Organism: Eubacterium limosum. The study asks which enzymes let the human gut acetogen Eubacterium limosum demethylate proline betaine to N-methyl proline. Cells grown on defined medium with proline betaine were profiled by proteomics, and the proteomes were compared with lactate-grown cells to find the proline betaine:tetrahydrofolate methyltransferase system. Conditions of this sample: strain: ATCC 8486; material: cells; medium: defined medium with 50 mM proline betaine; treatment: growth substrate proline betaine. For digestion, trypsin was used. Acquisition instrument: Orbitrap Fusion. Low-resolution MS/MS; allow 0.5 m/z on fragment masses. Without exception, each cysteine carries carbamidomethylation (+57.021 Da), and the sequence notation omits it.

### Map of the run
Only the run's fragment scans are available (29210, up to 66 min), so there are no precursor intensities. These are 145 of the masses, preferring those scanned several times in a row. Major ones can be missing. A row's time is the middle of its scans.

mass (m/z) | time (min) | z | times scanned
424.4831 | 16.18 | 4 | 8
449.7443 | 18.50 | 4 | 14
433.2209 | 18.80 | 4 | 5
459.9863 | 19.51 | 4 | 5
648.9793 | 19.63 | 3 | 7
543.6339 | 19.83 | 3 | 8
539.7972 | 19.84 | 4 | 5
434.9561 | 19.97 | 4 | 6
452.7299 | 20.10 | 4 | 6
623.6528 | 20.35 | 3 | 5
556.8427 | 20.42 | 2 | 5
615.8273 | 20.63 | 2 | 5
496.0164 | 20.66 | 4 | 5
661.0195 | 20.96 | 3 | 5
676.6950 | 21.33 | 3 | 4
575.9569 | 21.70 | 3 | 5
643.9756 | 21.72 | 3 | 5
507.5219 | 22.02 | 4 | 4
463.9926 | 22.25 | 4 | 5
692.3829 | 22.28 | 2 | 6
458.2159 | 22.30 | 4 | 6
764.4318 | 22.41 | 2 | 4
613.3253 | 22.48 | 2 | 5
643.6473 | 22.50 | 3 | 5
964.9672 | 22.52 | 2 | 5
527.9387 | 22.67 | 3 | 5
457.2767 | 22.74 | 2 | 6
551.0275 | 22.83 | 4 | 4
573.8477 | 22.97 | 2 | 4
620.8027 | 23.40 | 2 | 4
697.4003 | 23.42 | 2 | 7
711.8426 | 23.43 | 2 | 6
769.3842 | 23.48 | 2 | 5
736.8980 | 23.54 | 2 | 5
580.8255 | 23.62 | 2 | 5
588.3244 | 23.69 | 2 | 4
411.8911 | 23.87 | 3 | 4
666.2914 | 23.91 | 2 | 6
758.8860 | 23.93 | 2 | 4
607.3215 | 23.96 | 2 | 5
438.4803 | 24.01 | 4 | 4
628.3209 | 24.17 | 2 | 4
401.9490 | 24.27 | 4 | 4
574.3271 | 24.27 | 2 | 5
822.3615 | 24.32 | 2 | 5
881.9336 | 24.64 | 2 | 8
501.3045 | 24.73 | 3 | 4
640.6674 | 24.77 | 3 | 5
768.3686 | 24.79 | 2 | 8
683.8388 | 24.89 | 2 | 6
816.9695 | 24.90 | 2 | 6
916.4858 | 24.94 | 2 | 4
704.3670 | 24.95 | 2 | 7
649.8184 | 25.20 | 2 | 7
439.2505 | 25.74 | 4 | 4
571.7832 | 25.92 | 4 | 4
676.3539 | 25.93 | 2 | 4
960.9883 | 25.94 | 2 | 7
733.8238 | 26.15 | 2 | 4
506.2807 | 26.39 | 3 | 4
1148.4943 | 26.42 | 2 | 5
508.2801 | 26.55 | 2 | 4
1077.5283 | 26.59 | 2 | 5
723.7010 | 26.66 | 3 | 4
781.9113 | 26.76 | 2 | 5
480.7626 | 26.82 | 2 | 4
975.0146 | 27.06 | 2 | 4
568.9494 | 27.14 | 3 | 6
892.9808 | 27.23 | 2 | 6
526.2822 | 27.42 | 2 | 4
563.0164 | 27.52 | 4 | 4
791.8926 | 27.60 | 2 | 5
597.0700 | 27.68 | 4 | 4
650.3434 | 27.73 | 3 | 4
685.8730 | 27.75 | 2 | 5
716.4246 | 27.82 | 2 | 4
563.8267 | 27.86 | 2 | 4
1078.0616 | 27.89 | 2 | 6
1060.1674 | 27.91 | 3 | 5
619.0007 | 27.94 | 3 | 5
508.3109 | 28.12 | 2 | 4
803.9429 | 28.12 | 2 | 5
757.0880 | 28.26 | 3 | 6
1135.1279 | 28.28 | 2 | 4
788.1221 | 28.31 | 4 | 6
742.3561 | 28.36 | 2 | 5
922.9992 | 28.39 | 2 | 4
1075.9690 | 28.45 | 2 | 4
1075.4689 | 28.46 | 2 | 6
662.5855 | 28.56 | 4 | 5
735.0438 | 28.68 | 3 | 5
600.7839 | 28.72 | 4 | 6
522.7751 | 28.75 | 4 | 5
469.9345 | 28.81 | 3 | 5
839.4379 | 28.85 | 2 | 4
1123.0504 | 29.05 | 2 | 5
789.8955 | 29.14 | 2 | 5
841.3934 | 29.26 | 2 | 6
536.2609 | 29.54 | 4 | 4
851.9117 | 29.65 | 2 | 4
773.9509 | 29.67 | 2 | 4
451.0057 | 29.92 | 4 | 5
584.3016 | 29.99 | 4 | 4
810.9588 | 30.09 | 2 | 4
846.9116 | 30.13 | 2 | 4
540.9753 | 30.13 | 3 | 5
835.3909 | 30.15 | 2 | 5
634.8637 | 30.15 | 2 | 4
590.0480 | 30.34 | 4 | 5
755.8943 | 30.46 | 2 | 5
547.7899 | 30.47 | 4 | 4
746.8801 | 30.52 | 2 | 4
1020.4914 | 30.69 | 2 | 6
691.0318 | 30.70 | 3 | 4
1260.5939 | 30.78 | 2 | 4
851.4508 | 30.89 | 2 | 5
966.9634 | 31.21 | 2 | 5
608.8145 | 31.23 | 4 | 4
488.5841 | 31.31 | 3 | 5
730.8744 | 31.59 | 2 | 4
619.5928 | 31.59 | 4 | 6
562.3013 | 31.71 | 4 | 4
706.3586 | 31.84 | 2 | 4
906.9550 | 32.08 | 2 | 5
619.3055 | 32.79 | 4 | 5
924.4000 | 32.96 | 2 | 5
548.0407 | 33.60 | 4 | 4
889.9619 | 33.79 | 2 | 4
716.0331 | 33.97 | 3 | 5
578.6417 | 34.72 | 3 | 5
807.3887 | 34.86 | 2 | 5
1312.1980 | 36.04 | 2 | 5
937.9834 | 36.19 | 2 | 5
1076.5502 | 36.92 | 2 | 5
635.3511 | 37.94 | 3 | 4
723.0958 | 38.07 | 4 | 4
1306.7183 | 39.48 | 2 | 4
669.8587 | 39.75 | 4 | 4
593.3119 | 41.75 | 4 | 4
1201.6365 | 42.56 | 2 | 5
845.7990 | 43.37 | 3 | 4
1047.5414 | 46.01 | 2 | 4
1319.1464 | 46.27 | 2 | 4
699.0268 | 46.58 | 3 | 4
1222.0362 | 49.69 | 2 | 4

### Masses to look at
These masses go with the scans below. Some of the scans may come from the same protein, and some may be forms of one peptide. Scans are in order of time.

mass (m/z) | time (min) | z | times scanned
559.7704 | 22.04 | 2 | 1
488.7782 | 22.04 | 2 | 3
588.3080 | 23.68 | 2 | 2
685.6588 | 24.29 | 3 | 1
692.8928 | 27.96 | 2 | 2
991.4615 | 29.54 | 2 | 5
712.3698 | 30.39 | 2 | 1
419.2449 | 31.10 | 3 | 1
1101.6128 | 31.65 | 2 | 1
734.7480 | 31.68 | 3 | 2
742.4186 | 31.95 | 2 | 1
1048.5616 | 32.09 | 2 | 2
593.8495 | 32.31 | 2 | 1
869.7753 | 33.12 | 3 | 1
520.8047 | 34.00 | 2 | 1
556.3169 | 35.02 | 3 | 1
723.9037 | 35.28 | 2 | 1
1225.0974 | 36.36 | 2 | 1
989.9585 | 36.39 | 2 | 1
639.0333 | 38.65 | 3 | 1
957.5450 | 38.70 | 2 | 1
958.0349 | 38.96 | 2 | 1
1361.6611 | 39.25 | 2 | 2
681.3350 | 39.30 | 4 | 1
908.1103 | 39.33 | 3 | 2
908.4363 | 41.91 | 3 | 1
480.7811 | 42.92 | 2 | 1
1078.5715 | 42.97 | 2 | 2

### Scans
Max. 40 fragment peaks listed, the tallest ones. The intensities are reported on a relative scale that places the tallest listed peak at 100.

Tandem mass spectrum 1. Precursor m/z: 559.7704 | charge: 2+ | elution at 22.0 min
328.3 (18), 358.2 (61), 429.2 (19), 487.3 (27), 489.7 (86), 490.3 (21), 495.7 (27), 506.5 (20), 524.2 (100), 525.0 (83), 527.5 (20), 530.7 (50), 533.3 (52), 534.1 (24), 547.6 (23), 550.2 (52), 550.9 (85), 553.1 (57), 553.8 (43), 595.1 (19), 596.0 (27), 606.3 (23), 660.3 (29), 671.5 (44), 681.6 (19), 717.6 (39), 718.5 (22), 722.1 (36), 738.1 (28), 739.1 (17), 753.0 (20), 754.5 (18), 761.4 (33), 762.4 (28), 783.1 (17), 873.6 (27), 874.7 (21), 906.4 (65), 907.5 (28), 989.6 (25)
First choice: VLDMCAAPGGK - confident, 99%
Protein: 16S rRNA (cytosine(967)-C(5))-methyltransferase (rsmB, A0ABT5ULI4)
Fragment ions: {"328.3": "b3", "358.2": "y4", "429.2": "y5", "550.9": "p-H2O++", "660.3": "y7", "761.4": "b7", "906.4": "y9", "907.5": "y9 M+1"}

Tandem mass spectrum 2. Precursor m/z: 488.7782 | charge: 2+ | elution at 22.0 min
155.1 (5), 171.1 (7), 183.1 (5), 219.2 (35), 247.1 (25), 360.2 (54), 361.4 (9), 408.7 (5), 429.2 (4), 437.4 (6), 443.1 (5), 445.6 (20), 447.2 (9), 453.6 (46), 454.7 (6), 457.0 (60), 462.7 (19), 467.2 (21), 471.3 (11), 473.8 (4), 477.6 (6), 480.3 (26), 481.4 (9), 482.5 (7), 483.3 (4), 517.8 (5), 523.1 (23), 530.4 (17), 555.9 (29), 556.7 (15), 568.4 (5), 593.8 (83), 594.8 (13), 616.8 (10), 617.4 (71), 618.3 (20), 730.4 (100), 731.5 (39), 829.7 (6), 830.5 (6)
First choice: M[Oxidation]VISGNVLK - confident, 99%
Protein: Acyl-CoA dehydrogenase (B2M23_01180, A0AAC9W1U1)
Fragment ions: {"219.2": "a2", "247.1": "b2", "360.2": "b3", "361.4": "b3 M+1", "429.2": "b4-H2O", "447.2": "b4", "530.4": "y5", "617.4": "y6", "618.3": "b6", "730.4": "y7", "731.5": "y7 M+1", "830.5": "b8"}

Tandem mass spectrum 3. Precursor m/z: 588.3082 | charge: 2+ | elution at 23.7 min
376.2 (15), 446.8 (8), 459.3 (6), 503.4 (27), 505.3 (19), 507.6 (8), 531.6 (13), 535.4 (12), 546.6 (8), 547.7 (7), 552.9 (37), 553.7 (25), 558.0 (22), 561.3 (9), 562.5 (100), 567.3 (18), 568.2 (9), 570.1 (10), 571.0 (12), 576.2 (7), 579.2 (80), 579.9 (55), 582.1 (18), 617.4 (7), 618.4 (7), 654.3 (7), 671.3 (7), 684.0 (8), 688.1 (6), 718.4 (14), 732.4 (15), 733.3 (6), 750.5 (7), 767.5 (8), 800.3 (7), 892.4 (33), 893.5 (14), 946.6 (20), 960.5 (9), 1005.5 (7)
First choice: LGICNIETQK - confident, 99%
Protein: 16S rRNA (cytosine(967)-C(5))-methyltransferase (rsmB, A0ABT5ULI4)
Fragment ions: {"376.2": "y3", "446.8": "y7++", "503.4": "y8++", "505.3": "y4", "579.2": "p-H2O++", "654.3": "b6-NH3", "671.3": "b6", "732.4": "y6", "733.3": "y6 M+1", "800.3": "b7", "892.4": "y7", "893.5": "y7 M+1", "1005.5": "y8"}

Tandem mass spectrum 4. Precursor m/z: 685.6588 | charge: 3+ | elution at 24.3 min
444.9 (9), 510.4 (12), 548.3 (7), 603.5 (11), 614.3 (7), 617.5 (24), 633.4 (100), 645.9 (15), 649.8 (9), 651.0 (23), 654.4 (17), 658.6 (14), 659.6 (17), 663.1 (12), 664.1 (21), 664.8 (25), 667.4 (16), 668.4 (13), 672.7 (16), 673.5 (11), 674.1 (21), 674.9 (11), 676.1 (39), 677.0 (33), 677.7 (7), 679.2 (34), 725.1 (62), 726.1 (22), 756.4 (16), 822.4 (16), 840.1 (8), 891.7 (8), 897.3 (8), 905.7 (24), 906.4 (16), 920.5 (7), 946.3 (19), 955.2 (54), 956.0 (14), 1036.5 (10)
First choice: KQADAGATYIDVNCGNMVK - fairly confident, 90%
Protein: Methyltransferase-II (A0A191T864)
Fragment ions: {"444.9": "b9-H2O++", "548.3": "y5", "614.3": "a7", "617.5": "b12++", "822.4": "y7", "840.1": "b16++", "905.7": "b17++", "906.4": "b9", "955.2": "b18++", "1036.5": "y9"}

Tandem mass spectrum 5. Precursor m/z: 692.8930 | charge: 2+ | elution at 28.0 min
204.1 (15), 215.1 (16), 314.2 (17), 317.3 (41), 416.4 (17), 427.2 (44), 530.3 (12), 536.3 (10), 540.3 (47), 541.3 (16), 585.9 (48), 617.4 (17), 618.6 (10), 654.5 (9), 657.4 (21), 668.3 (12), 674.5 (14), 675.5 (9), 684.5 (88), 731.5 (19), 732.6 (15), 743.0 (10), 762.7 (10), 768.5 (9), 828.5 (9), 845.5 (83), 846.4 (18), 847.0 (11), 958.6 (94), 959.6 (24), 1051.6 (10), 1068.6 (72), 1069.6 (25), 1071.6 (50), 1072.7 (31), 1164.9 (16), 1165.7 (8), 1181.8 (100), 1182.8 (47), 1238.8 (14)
First choice: no confident match

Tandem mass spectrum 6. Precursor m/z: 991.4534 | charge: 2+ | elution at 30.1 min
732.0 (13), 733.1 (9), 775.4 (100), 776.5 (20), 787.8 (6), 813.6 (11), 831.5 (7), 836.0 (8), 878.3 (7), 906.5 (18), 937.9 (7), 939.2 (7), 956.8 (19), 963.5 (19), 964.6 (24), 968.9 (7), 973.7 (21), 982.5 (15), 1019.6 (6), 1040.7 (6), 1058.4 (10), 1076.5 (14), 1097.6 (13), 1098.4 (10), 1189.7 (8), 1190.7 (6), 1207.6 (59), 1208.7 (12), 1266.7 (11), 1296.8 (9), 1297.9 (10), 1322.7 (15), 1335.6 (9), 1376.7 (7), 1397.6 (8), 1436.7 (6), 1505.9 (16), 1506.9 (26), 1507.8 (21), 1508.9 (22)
First choice: IVVLCMDSTGMPETSADR - fairly confident, 90%
Protein: Methyltransferase-II (A0A191T864)
Fragment ions: {"775.4": "y7", "776.5": "y7 M+1", "813.6": "b7-H2O", "831.5": "b7", "836.0": "y15++", "906.5": "y8", "963.5": "y9", "982.5": "p-H2O++", "1019.6": "b9", "1076.5": "b10", "1189.7": "b11-H2O", "1190.7": "b11-H2O M+1", "1207.6": "b11", "1208.7": "b11 M+1", "1266.7": "y12", "1397.6": "y13"}

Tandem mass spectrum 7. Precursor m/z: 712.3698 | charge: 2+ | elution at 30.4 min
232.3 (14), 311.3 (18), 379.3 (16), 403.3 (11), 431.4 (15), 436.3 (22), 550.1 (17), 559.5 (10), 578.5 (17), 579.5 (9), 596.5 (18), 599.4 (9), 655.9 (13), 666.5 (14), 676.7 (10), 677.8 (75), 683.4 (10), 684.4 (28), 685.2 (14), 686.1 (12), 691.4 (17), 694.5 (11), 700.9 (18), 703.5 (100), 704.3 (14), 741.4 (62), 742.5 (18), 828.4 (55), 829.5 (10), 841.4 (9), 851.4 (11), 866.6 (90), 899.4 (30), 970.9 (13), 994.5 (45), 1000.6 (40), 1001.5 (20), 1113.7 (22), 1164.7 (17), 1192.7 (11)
First choice: NPVLTASGTFGFGR - confident, 99%
Protein: Dihydroorotate dehydrogenase (pyrD, A0AAC9QSY9)
Fragment ions: {"232.3": "y2", "311.3": "b3", "379.3": "y3", "436.3": "y4", "578.5": "b6-H2O", "596.5": "b6", "666.5": "b7-NH3 or y6-H2O", "683.4": "b7", "684.4": "y6", "685.2": "y6 M+1", "703.5": "p-H2O++", "741.4": "y7", "742.5": "y7 M+1", "828.4": "y8", "829.5": "y8 M+1", "841.4": "b9", "899.4": "y9", "1000.6": "y10", "1001.5": "y10 M+1", "1113.7": "y11", "1164.7": "a12", "1192.7": "b12"}

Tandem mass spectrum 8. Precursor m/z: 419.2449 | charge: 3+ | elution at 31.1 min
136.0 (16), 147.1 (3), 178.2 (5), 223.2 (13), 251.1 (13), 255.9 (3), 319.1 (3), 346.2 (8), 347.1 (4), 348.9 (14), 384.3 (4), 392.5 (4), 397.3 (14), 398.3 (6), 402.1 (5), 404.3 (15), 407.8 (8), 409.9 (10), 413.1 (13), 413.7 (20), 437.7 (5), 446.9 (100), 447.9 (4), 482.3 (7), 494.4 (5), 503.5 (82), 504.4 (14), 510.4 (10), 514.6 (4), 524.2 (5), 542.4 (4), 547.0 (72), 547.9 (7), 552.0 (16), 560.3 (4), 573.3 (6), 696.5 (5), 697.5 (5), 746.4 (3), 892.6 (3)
First choice: YSIPVWIIHK - confident, 99%
Protein: 16S rRNA (cytosine(967)-C(5))-methyltransferase (rsmB, A0ABT5ULI4)
Fragment ions: {"136.0": "Imm-Y", "147.1": "y1", "223.2": "a2", "251.1": "b2", "255.9": "y4++", "346.2": "b3-H2O", "348.9": "y5++", "397.3": "y3", "446.9": "y7++", "503.5": "y8++", "510.4": "y4", "542.4": "b5-H2O", "547.0": "y9++", "560.3": "b5", "696.5": "y5", "746.4": "b6", "892.6": "y7"}

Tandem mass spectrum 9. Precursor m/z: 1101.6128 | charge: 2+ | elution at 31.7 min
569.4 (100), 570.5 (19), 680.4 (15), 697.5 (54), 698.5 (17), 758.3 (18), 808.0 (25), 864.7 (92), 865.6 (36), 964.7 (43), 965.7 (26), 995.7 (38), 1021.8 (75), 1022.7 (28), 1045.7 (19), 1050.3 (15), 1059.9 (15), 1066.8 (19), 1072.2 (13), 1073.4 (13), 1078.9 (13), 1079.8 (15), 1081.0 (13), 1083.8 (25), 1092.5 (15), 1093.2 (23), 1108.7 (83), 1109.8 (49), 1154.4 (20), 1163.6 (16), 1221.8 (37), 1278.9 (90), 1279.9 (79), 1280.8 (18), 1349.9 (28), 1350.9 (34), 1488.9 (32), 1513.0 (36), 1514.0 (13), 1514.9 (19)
First choice: IVFDNTYAGLSGPAVKPIALR - confident, 99%
Protein: Dihydroorotate dehydrogenase (pyrD, A0AAC9QSY9)
Fragment ions: {"569.4": "y5", "570.5": "y5 M+1", "680.4": "y6-NH3", "697.5": "y6", "698.5": "y6 M+1", "864.7": "y17++", "964.7": "y9", "965.7": "y9 M+1", "995.7": "y19++", "1021.8": "y10", "1022.7": "y10 M+1", "1092.5": "p-H2O++", "1108.7": "y11", "1109.8": "y11 M+1", "1163.6": "b11-H2O", "1221.8": "y12", "1278.9": "y13", "1279.9": "y13 M+1", "1349.9": "y14", "1513.0": "y15", "1514.0": "y15 M+1"}

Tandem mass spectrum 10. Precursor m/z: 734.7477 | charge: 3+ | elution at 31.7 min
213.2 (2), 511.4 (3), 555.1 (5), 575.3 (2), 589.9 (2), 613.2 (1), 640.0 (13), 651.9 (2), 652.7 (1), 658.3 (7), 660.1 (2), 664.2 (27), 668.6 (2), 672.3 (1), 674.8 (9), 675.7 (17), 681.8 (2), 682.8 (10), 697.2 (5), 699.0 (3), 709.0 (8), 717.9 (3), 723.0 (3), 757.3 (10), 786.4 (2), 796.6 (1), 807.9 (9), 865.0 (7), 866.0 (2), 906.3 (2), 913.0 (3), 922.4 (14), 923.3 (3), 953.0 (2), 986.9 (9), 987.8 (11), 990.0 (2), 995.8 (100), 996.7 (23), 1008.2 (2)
First choice: IVFDNTYAGLSGPAVKPIALR - confident, 99%
Protein: Dihydroorotate dehydrogenase (pyrD, A0AAC9QSY9)
Fragment ions: {"213.2": "b2", "511.4": "y10++", "555.1": "y11++", "640.0": "y13++", "664.2": "y19+++", "675.7": "y14++", "757.3": "y15++", "807.9": "y16++", "865.0": "y17++", "913.0": "y18-H2O++", "922.4": "y18++ or b18++", "986.9": "y19-H2O++ or y19-NH3++", "995.8": "y19++"}

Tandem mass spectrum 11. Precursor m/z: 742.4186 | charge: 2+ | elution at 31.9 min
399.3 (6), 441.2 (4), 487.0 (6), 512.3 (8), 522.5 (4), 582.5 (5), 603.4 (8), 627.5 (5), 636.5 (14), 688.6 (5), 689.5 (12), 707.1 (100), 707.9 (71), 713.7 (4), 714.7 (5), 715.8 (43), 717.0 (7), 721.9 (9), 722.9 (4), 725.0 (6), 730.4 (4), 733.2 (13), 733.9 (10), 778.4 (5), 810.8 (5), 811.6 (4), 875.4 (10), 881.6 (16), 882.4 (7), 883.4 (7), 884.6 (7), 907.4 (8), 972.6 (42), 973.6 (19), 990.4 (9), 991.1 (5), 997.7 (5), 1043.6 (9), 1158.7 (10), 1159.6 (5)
First choice: VLLDAPCSGLGIIR - fairly confident, 90%
Protein: 16S rRNA (cytosine(967)-C(5))-methyltransferase (rsmB, A0ABT5ULI4)
Fragment ions: {"487.0": "y9++", "512.3": "b5", "522.5": "y10++", "636.5": "y12++", "715.8": "y7", "875.4": "y8", "972.6": "y9", "973.6": "y9 M+1", "1043.6": "y10", "1158.7": "y11", "1159.6": "y11 M+1"}

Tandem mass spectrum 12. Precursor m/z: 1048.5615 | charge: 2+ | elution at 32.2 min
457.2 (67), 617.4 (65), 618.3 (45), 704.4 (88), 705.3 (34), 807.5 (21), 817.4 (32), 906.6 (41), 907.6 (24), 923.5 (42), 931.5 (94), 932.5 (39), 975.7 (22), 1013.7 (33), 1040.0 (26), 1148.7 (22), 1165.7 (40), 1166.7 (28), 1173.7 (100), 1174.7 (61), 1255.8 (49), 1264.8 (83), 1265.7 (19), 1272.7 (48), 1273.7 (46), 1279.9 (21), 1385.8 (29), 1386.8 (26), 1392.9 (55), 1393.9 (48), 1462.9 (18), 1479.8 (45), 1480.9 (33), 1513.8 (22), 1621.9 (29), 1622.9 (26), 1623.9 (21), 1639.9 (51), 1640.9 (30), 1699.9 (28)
First choice: VNAINAQLVELNISCPNVK - confident, 99%
Protein: Dihydroorotate dehydrogenase (pyrD, A0AAC9QSY9)
Fragment ions: {"457.2": "y4", "617.4": "y5", "704.4": "y6", "705.3": "y6 M+1", "807.5": "b8-NH3", "817.4": "y7", "906.6": "y16++", "923.5": "b9", "931.5": "y8", "932.5": "y8 M+1", "1148.7": "b11-NH3", "1165.7": "b11", "1166.7": "b11 M+1", "1173.7": "y10", "1174.7": "y10 M+1", "1272.7": "y11", "1273.7": "y11 M+1", "1279.9": "b12", "1385.8": "y12", "1386.8": "y12 M+1", "1392.9": "b13", "1393.9": "b13 M+1", "1462.9": "b14-NH3", "1479.8": "b14", "1480.9": "b14 M+1", "1513.8": "y13", "1621.9": "b15-H2O", "1622.9": "b15-H2O M+1", "1639.9": "b15", "1640.9": "b15 M+1"}

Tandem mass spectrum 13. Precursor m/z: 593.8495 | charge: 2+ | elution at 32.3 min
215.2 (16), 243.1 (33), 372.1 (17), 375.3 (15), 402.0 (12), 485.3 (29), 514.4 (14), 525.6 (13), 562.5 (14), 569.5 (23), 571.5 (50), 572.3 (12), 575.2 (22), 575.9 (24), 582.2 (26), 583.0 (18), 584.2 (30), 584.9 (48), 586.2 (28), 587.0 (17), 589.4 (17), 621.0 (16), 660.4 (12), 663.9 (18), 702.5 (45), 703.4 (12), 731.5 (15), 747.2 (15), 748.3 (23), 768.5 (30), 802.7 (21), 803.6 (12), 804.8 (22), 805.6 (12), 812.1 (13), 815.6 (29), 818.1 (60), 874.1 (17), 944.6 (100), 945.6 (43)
First choice: IEEIITILDK - confident, 99%
Protein: Copper-sensing transcriptional repressor CsoR (B2M23_18895, A0AAC9QXF1)
Fragment ions: {"215.2": "a2", "243.1": "b2", "372.1": "b3", "375.3": "y3", "485.3": "b4", "584.9": "p-H2O++", "589.4": "y5", "702.5": "y6", "703.4": "y6 M+1", "815.6": "y7", "944.6": "y8", "945.6": "y8 M+1"}

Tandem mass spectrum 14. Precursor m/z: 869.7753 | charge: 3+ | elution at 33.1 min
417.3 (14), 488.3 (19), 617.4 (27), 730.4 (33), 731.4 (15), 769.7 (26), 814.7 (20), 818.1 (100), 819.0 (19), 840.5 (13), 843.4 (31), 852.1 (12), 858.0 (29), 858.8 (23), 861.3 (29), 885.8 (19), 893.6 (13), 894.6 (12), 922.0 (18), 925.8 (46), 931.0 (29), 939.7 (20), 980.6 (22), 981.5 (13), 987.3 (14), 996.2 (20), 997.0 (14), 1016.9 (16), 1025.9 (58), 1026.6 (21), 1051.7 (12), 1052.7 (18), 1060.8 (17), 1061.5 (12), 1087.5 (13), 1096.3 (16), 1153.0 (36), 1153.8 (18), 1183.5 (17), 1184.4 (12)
First choice: EIDTVTVVNVGGKDEASYLEAIER - confident, 99%
Protein: Dihydroorotate dehydrogenase (pyrD, A0AAC9QSY9)
Fragment ions: {"417.3": "y3", "488.3": "y4", "617.4": "y5", "730.4": "y6", "731.4": "y6 M+1", "769.7": "y14++", "814.7": "b16++", "858.0": "b17++", "893.6": "y7", "925.8": "y17++", "939.7": "b18++", "980.6": "y8", "981.5": "y8 M+1", "987.3": "b19-H2O++", "996.2": "b19++", "1025.9": "y19++", "1051.7": "y9 or b20-H2O++", "1060.8": "b20++", "1096.3": "b21++", "1153.0": "b22++", "1183.5": "y22++"}

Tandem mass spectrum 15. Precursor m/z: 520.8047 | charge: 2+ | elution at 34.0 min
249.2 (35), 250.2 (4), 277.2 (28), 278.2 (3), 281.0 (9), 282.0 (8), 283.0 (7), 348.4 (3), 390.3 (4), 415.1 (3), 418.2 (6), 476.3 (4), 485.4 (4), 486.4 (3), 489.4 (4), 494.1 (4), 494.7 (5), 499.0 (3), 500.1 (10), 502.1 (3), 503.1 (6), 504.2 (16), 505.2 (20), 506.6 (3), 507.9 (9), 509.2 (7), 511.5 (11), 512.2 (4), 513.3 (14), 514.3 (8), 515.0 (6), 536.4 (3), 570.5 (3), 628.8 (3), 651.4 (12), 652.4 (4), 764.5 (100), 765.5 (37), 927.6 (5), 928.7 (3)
First choice: LYLDYLLK - confident, 99%
Protein: 16S rRNA (cytosine(967)-C(5))-methyltransferase (rsmB, A0ABT5ULI4)
Fragment ions: {"249.2": "a2", "277.2": "b2", "390.3": "b3", "505.2": "b4", "536.4": "y4", "651.4": "y5", "652.4": "y5 M+1", "764.5": "y6", "765.5": "y6 M+1", "927.6": "y7", "928.7": "y7 M+1"}

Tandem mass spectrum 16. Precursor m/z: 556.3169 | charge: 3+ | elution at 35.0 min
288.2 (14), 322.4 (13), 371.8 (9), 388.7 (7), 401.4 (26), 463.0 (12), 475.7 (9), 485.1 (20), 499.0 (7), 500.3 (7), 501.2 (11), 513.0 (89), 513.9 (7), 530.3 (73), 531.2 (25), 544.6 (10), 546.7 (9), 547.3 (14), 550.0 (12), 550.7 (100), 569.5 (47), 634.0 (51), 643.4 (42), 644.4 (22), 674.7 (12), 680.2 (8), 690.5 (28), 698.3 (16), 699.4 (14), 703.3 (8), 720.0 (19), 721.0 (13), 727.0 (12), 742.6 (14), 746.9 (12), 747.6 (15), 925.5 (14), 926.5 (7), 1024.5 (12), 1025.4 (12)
First choice: DLNKLDPEVLEILR - confident, 99%
Protein: 16S rRNA (cytosine(967)-C(5))-methyltransferase (rsmB, A0ABT5ULI4)
Fragment ions: {"288.2": "y2", "322.4": "y5++", "371.8": "y6++", "401.4": "y3", "485.1": "y8++", "513.0": "b9++", "530.3": "y4", "531.2": "y4 M+1", "550.7": "p-H2O+++", "569.5": "b10++", "634.0": "b11++", "643.4": "y5", "644.4": "y5 M+1", "690.5": "b12++", "720.0": "y12++", "742.6": "y6", "746.9": "b13++", "925.5": "b8", "926.5": "b8 M+1", "1024.5": "b9"}

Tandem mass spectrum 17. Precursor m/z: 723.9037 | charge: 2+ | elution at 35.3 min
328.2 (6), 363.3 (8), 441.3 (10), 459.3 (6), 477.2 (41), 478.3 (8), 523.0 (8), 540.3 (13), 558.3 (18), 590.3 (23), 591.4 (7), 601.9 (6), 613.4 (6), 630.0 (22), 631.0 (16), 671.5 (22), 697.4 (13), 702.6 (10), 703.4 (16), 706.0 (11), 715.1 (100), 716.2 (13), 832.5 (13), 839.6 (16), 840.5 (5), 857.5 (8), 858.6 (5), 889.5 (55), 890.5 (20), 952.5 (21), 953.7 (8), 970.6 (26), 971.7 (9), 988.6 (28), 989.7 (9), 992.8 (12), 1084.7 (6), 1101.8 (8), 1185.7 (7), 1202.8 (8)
First choice: MLTIVGELINTSR - confident, 99%
Protein: Methyltransferase-II (A0A191T864)
Fragment ions: {"328.2": "b3-H2O", "363.3": "y3", "441.3": "b4-H2O", "477.2": "y4", "478.3": "y4 M+1", "540.3": "b5-H2O", "558.3": "b5", "590.3": "y5", "591.4": "y5 M+1", "601.9": "y11++", "703.4": "y6", "715.1": "p-H2O++", "832.5": "y7", "839.6": "b8-H2O", "857.5": "b8", "858.6": "b8 M+1", "889.5": "y8", "890.5": "y8 M+1", "952.5": "b9-H2O", "953.7": "b9-H2O M+1", "970.6": "b9", "971.7": "b9 M+1", "988.6": "y9", "989.7": "y9 M+1", "1101.8": "y10", "1202.8": "y11"}

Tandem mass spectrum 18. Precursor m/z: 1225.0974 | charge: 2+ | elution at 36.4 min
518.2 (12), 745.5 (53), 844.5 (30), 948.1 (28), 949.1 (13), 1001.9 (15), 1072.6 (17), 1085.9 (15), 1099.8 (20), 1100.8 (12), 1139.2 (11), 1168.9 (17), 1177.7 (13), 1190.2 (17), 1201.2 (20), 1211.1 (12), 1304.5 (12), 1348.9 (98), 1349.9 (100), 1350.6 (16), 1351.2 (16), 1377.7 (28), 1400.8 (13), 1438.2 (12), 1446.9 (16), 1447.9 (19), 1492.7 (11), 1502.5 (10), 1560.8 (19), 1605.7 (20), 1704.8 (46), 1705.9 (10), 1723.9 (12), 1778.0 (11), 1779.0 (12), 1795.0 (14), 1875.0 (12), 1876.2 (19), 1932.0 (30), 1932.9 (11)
First choice: IIEGLEAYCQAEDLVNIDEVR - confident, 99%
Protein: Dihydroorotate dehydrogenase (pyrD, A0AAC9QSY9)
Fragment ions: {"518.2": "y4", "745.5": "y6", "844.5": "y7", "1072.6": "y9", "1168.9": "y20++", "1177.7": "b10", "1377.7": "b12", "1400.8": "y12", "1492.7": "b13", "1560.8": "y13", "1605.7": "b14", "1704.8": "b15", "1705.9": "b15 M+1", "1723.9": "y14", "1795.0": "y15", "1932.0": "b17", "1932.9": "b17 M+1"}

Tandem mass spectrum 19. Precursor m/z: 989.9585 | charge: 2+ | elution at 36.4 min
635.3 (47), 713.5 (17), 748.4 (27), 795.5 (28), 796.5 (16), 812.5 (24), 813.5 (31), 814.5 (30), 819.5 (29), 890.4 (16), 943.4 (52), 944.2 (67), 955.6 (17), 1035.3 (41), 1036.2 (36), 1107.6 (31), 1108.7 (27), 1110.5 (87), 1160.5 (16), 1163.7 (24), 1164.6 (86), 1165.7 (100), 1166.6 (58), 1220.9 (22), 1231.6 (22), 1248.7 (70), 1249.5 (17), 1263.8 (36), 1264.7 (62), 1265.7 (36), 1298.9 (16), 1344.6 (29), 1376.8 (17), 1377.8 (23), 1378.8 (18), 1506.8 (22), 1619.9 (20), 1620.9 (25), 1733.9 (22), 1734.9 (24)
First choice: EFEEYYDLAALGGLCTK - fairly confident, 85%
Protein: Dihydroorotate dehydrogenase (pyrD, A0AAC9QSY9)
Fragment ions: {"635.3": "y6", "748.4": "y7", "819.5": "y8", "890.4": "y9", "1160.5": "b9", "1231.6": "b10", "1344.6": "b11"}

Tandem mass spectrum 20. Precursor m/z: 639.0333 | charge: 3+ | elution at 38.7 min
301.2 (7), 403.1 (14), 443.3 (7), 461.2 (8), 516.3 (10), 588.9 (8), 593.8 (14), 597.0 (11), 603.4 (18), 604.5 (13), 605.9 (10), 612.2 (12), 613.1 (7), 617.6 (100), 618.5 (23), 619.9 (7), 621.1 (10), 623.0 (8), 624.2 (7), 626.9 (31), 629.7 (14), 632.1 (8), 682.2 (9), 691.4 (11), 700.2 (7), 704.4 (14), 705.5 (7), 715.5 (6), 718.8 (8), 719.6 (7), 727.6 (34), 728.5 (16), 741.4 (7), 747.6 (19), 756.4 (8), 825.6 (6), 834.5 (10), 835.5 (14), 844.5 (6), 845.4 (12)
First choice: VFTIPGIGNVLVTSLNNR selected as M+1 - fairly confident, 90%
Protein: ABC transporter permease (B2M23_13680, A0AAC9QVK1)
Fragment ions: {"403.1": "y3", "443.3": "b4-H2O", "461.2": "b4", "516.3": "y4", "593.8": "y11++", "597.0": "b12-H2O++", "603.4": "y5", "605.9": "b12++", "704.4": "y6", "705.5": "y6 M+1", "727.6": "y14++", "747.6": "b15-H2O++", "756.4": "b15++", "825.6": "y16-H2O++", "834.5": "y16++"}

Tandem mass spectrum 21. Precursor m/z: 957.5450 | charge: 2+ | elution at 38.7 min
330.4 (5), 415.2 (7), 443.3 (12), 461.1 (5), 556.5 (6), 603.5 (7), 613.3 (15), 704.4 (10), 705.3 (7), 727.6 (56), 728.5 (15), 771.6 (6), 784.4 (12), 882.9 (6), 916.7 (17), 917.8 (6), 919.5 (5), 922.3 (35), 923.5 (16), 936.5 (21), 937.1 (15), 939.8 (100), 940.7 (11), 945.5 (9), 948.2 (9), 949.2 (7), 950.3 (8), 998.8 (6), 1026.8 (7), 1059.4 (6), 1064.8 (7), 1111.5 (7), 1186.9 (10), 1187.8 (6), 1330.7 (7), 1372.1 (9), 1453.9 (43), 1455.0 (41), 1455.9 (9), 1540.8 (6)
First choice: VFTIPGIGNVLVTSLNNR - fairly confident, 90%
Protein: ABC transporter permease (B2M23_13680, A0AAC9QVK1)
Fragment ions: {"330.4": "b3-H2O", "443.3": "b4-H2O", "461.1": "b4", "603.5": "y5", "704.4": "y6", "727.6": "y14++", "784.4": "y15++", "916.7": "y8", "917.8": "y8 M+1", "1186.9": "y11", "1187.8": "y11 M+1", "1453.9": "y14", "1455.0": "y14 M+1"}

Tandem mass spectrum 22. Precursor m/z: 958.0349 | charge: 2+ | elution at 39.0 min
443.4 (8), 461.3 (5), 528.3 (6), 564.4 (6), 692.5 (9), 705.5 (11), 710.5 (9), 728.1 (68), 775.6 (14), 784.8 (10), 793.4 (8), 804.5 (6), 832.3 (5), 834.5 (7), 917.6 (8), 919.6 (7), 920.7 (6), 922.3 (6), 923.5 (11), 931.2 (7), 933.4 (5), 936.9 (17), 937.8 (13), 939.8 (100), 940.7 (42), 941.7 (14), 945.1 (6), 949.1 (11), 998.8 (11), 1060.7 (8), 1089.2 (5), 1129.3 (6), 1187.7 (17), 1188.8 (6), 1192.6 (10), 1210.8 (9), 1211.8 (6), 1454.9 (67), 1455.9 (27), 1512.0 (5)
Against scan 21, the neutral mass is about 0.98 Da heavier. Recurring here: scan 21's b4, y14++ and y15++.
First choice: VFTIPGIGNVLVTSLNN[Deamidated]R - tentative, 55%; alternatively VFTIPGIGNVLVTSLN[Deamidated]NR - doubtful, 35%
Protein: ABC transporter permease (B2M23_13680, A0AAC9QVK1)
Fragment ions (best match): {"443.4": "b4-H2O", "461.3": "b4", "705.5": "y6", "710.5": "b7-H2O", "728.1": "y14++", "775.6": "y15-H2O++", "784.8": "y15++", "804.5": "y7", "917.6": "y8", "949.1": "p-H2O++", "998.8": "b10", "1187.7": "y11", "1188.8": "y11 M+1", "1210.8": "b12", "1211.8": "b12 M+1", "1454.9": "y14", "1455.9": "y14 M+1", "1512.0": "b15"}

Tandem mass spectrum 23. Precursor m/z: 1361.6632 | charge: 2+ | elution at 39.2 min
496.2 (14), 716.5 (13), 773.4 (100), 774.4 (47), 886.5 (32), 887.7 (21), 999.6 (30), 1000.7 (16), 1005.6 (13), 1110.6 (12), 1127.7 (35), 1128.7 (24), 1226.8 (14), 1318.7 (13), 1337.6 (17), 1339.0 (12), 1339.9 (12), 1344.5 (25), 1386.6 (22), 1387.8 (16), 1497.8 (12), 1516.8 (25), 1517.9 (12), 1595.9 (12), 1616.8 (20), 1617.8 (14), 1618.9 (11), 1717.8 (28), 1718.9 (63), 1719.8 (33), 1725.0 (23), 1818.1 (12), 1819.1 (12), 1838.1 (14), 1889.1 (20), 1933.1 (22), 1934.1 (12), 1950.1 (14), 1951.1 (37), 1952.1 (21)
First choice: LFAAETAMAVTTECVQLLGGYGYTR - fairly confident, 90%
Protein: Acyl-CoA dehydrogenase (B2M23_01180, A0AAC9W1U1)
Fragment ions: {"496.2": "y4", "716.5": "y6", "773.4": "y7", "774.4": "y7 M+1", "886.5": "y8", "887.7": "y8 M+1", "999.6": "y9", "1000.7": "y9 M+1", "1005.6": "b10", "1110.6": "y10-NH3", "1127.7": "y10", "1128.7": "y10 M+1", "1226.8": "y11", "1318.7": "b13-H2O", "1386.6": "y12", "1387.8": "y12 M+1", "1497.8": "y13-H2O", "1595.9": "b15", "1616.8": "y14", "1617.8": "y14 M+1", "1717.8": "y15", "1933.1": "b18-NH3", "1934.1": "b18-NH3 M+1", "1950.1": "b18"}

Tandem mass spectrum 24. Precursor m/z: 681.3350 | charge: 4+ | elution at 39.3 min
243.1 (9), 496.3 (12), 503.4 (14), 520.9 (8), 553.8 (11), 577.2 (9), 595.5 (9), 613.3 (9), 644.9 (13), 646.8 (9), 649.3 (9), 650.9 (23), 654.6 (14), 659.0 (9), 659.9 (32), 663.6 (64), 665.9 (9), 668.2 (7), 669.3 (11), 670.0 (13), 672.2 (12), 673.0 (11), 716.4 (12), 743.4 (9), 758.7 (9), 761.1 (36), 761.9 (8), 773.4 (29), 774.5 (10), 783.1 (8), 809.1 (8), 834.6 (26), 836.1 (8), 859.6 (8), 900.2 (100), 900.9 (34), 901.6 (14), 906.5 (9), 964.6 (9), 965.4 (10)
The same neutral mass as scan 23, in a different charge state and at about the same time. Recurring here: that scan's y4, y6 and y7.
First choice: LFAAETAMAVTTECVQLLGGYGYTR - fairly confident, 90%
Protein: Acyl-CoA dehydrogenase (B2M23_01180, A0AAC9W1U1)
Fragment ions: {"243.1": "b2-H2O", "496.3": "y4", "595.5": "b12-H2O++", "659.9": "b13-H2O++", "669.3": "b13++", "716.4": "y6", "758.7": "y13++", "773.4": "y7", "774.5": "y7 M+1", "809.1": "y14++", "859.6": "y15++", "900.2": "y16-H2O++", "906.5": "b9"}

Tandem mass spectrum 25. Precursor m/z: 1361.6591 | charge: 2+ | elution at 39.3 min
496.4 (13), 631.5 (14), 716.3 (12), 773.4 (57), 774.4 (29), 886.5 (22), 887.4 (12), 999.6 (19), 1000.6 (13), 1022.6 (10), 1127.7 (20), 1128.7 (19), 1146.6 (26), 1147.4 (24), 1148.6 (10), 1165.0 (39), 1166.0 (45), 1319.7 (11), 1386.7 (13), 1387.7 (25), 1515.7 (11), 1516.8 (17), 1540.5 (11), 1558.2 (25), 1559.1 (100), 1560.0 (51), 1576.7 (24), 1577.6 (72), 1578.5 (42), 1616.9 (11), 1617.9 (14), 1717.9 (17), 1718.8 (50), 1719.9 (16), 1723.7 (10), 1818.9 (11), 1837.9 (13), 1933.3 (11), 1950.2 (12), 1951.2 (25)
Same neutral mass as scan 24, in a different charge state and at about the same time. Shared peaks include that scan's y4, y6 and y7.
First choice: LFAAETAMAVTTECVQLLGGYGYTR - fairly confident, 90%
Protein: Acyl-CoA dehydrogenase (B2M23_01180, A0AAC9W1U1)
Fragment ions: {"496.4": "y4", "716.3": "y6", "773.4": "y7", "774.4": "y7 M+1", "886.5": "y8", "887.4": "y8 M+1", "999.6": "y9", "1000.6": "y9 M+1", "1127.7": "y10", "1386.7": "y12", "1515.7": "y13", "1616.9": "y14", "1617.9": "y14 M+1", "1717.9": "y15", "1723.7": "b16", "1818.9": "b17-H2O"}

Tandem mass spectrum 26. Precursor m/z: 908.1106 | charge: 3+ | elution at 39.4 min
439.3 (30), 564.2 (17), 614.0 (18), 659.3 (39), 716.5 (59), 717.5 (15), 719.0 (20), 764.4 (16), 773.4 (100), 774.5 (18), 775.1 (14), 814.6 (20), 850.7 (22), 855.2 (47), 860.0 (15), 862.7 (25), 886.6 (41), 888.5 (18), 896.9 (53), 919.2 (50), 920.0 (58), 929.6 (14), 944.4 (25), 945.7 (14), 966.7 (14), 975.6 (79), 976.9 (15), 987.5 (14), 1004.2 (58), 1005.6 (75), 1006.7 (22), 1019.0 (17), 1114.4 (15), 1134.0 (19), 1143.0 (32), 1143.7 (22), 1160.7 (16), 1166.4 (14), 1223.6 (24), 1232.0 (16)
The same neutral mass as scan 23, in a different charge state and at about the same time. The peaks in common include scan 23's b10, y6, y7 and y8.
First choice: LFAAETAMAVTTECVQLLGGYGYTR - fairly confident, 90%
Protein: Acyl-CoA dehydrogenase (B2M23_01180, A0AAC9W1U1)
Fragment ions: {"439.3": "y3", "614.0": "y11++", "659.3": "y5", "716.5": "y6", "717.5": "y6 M+1", "773.4": "y7", "774.5": "y7 M+1", "850.7": "y15-H2O++", "862.7": "b16++", "886.6": "y8", "888.5": "b9-H2O", "919.2": "b17++", "944.4": "y17++", "966.7": "b18-H2O++", "975.6": "b18++", "987.5": "b10-H2O", "1004.2": "b19++", "1005.6": "b10", "1006.7": "b10 M+1", "1114.4": "b21++", "1143.0": "b22++", "1160.7": "y21++", "1232.0": "y23++"}

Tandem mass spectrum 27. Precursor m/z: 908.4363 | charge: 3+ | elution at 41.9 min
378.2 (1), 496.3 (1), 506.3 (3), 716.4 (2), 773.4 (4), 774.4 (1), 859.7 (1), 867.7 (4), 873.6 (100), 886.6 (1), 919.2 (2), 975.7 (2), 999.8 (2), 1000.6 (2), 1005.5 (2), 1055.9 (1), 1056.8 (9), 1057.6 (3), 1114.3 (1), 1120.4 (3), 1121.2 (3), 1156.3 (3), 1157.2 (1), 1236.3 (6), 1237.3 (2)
Relative to scan 23, the neutral mass is about 0.98 Da heavier. Recurring here: scan 23's b10, y4 and y7.
First choice: LFAAETAMAVTTECVQ[Deamidated]LLGGYGYTR - leaning, 65%; alternatively LFAAETAMAVTTECVQLLGGYGYTR selected as M+1 - doubtful, 15%
Protein: Acyl-CoA dehydrogenase (B2M23_01180, A0AAC9W1U1), if the peptide is right
Fragment ions (best match): {"496.3": "y4", "773.4": "y7", "774.4": "y7 M+1", "1005.5": "b10"}

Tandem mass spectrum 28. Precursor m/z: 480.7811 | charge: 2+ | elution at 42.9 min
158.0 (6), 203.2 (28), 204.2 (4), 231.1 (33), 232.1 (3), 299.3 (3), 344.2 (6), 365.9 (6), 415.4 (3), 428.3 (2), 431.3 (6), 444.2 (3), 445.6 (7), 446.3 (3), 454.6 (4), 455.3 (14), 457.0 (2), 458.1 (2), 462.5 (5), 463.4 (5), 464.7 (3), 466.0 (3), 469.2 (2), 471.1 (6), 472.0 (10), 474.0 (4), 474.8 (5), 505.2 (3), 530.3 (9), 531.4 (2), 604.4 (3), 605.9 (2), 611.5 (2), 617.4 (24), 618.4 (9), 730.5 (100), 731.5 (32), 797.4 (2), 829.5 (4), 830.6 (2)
Relative to scan 2, this peptide measures about 15.99 Da lighter. Recurring here: scan 2's y5, y6 and y7. Shifted by that mass: that scan's b2 to 231.1, b3 to 344.2, b4 to 431.3.
First choice: MVISGNVLK - confident, 99%
Protein: Acyl-CoA dehydrogenase (B2M23_01180, A0AAC9W1U1)
Fragment ions: {"203.2": "a2", "231.1": "b2", "344.2": "b3", "415.4": "y8++", "431.3": "b4", "455.3": "y4-H2O", "472.0": "p-H2O++", "530.3": "y5", "531.4": "y5 M+1", "617.4": "y6", "618.4": "y6 M+1", "730.5": "y7", "731.5": "y7 M+1", "797.4": "b8-NH3", "829.5": "y8", "830.6": "y8 M+1"}

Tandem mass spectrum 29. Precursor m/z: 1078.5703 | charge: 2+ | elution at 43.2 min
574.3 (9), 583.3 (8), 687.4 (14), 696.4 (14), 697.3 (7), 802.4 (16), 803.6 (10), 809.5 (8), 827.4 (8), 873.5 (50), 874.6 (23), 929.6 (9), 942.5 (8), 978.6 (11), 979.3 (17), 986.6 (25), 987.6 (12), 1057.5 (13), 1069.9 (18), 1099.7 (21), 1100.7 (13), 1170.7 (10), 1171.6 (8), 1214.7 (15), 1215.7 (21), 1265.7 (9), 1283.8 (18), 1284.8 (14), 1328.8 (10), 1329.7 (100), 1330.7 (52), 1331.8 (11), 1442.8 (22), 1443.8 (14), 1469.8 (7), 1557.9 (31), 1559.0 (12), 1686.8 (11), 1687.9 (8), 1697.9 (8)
First choice: LSVGLEDINDLIADLDQALK selected as M+1 - fairly confident, 90%
Protein: Cystathionine gamma-synthase (B2M23_08265, A0AAC9QTQ4)
Fragment ions: {"574.3": "y5", "687.4": "y6", "696.4": "b7-H2O", "697.3": "b7-H2O M+1", "802.4": "y7", "803.6": "y7 M+1", "809.5": "b8-H2O", "827.4": "b8", "873.5": "y8", "874.6": "y8 M+1", "986.6": "y9", "987.6": "y9 M+1", "1099.7": "y10", "1100.7": "y10 M+1", "1214.7": "y11", "1265.7": "b12-NH3", "1328.8": "y12"}

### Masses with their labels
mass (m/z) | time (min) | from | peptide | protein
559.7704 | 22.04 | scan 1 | VLDMCAAPGGK | rsmB
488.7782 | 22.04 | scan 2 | M[Oxidation]VISGNVLK | Acyl-CoA dehydrogenase (A0AAC9W1U1)
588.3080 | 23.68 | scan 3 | LGICNIETQK | rsmB
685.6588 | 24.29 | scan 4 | KQADAGATYIDVNCGNMVK | Methyltransferase-II (A0A191T864)
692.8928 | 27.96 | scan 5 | unassigned | -
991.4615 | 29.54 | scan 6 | IVVLCMDSTGMPETSADR | Methyltransferase-II (A0A191T864)
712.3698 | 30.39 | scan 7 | NPVLTASGTFGFGR | pyrD
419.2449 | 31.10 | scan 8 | YSIPVWIIHK | rsmB
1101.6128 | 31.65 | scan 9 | IVFDNTYAGLSGPAVKPIALR | pyrD
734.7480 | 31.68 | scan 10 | IVFDNTYAGLSGPAVKPIALR | pyrD
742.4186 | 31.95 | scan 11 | VLLDAPCSGLGIIR | rsmB
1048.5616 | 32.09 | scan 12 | VNAINAQLVELNISCPNVK | pyrD
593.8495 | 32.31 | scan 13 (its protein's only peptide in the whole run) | IEEIITILDK | Copper-sensing transcriptional repressor CsoR (A0AAC9QXF1) (rests on one peptide)
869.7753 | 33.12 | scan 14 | EIDTVTVVNVGGKDEASYLEAIER | pyrD
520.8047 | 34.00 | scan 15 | LYLDYLLK | rsmB
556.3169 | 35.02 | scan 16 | DLNKLDPEVLEILR | rsmB
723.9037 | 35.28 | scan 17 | MLTIVGELINTSR | Methyltransferase-II (A0A191T864)
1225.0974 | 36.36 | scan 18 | IIEGLEAYCQAEDLVNIDEVR | pyrD
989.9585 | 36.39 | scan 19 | EFEEYYDLAALGGLCTK | pyrD
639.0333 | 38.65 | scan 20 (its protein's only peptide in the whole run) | VFTIPGIGNVLVTSLNNR selected as M+1 | ABC transporter permease (A0AAC9QVK1) (rests on one peptide)
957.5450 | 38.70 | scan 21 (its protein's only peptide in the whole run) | VFTIPGIGNVLVTSLNNR | ABC transporter permease (A0AAC9QVK1) (rests on one peptide)
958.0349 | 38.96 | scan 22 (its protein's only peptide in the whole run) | VFTIPGIGNVLVTSLNN[Deamidated]R (site uncertain) | ABC transporter permease (A0AAC9QVK1) (rests on one peptide)
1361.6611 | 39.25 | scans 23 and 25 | LFAAETAMAVTTECVQLLGGYGYTR | Acyl-CoA dehydrogenase (A0AAC9W1U1)
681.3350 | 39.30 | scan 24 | LFAAETAMAVTTECVQLLGGYGYTR | Acyl-CoA dehydrogenase (A0AAC9W1U1)
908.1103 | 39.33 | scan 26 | LFAAETAMAVTTECVQLLGGYGYTR | Acyl-CoA dehydrogenase (A0AAC9W1U1)
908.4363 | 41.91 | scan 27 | LFAAETAMAVTTECVQ[Deamidated]LLGGYGYTR (uncertain) | Acyl-CoA dehydrogenase (A0AAC9W1U1), if the peptide is right
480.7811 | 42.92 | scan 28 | MVISGNVLK | Acyl-CoA dehydrogenase (A0AAC9W1U1)
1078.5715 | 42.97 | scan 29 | LSVGLEDINDLIADLDQALK selected as M+1 | Cystathionine gamma-synthase (A0AAC9QTQ4)

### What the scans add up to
- Scans 1, 3, 8, 11, 15 and 16: 6 peptides of 16S rRNA (cytosine(967)-C(5))-methyltransferase (rsmB, A0ABT5ULI4). These scans cover residues 54-61, 67-80, 149-158, 261-271, 305-314 and 331-344 of its 441 residues.
- Scans 2, 23, 24, 25, 26 and 28: 2 peptides of Acyl-CoA dehydrogenase (B2M23_01180, A0AAC9W1U1). These scans cover residues 321-345 and 371-379 of its 379 residues. Scan 27 may belong here too.
- Scans 4, 6 and 17: 3 peptides of Methyltransferase-II (A0A191T864). These scans cover residues 1-13, 34-52 and 121-138 of its 271 residues.
- Scans 7, 9, 10, 12, 14, 18 and 19: 6 peptides of Dihydroorotate dehydrogenase (pyrD, A0AAC9QSY9). These scans cover residues 16-46, 92-134, 206-226 and 278-298 of its 302 residues.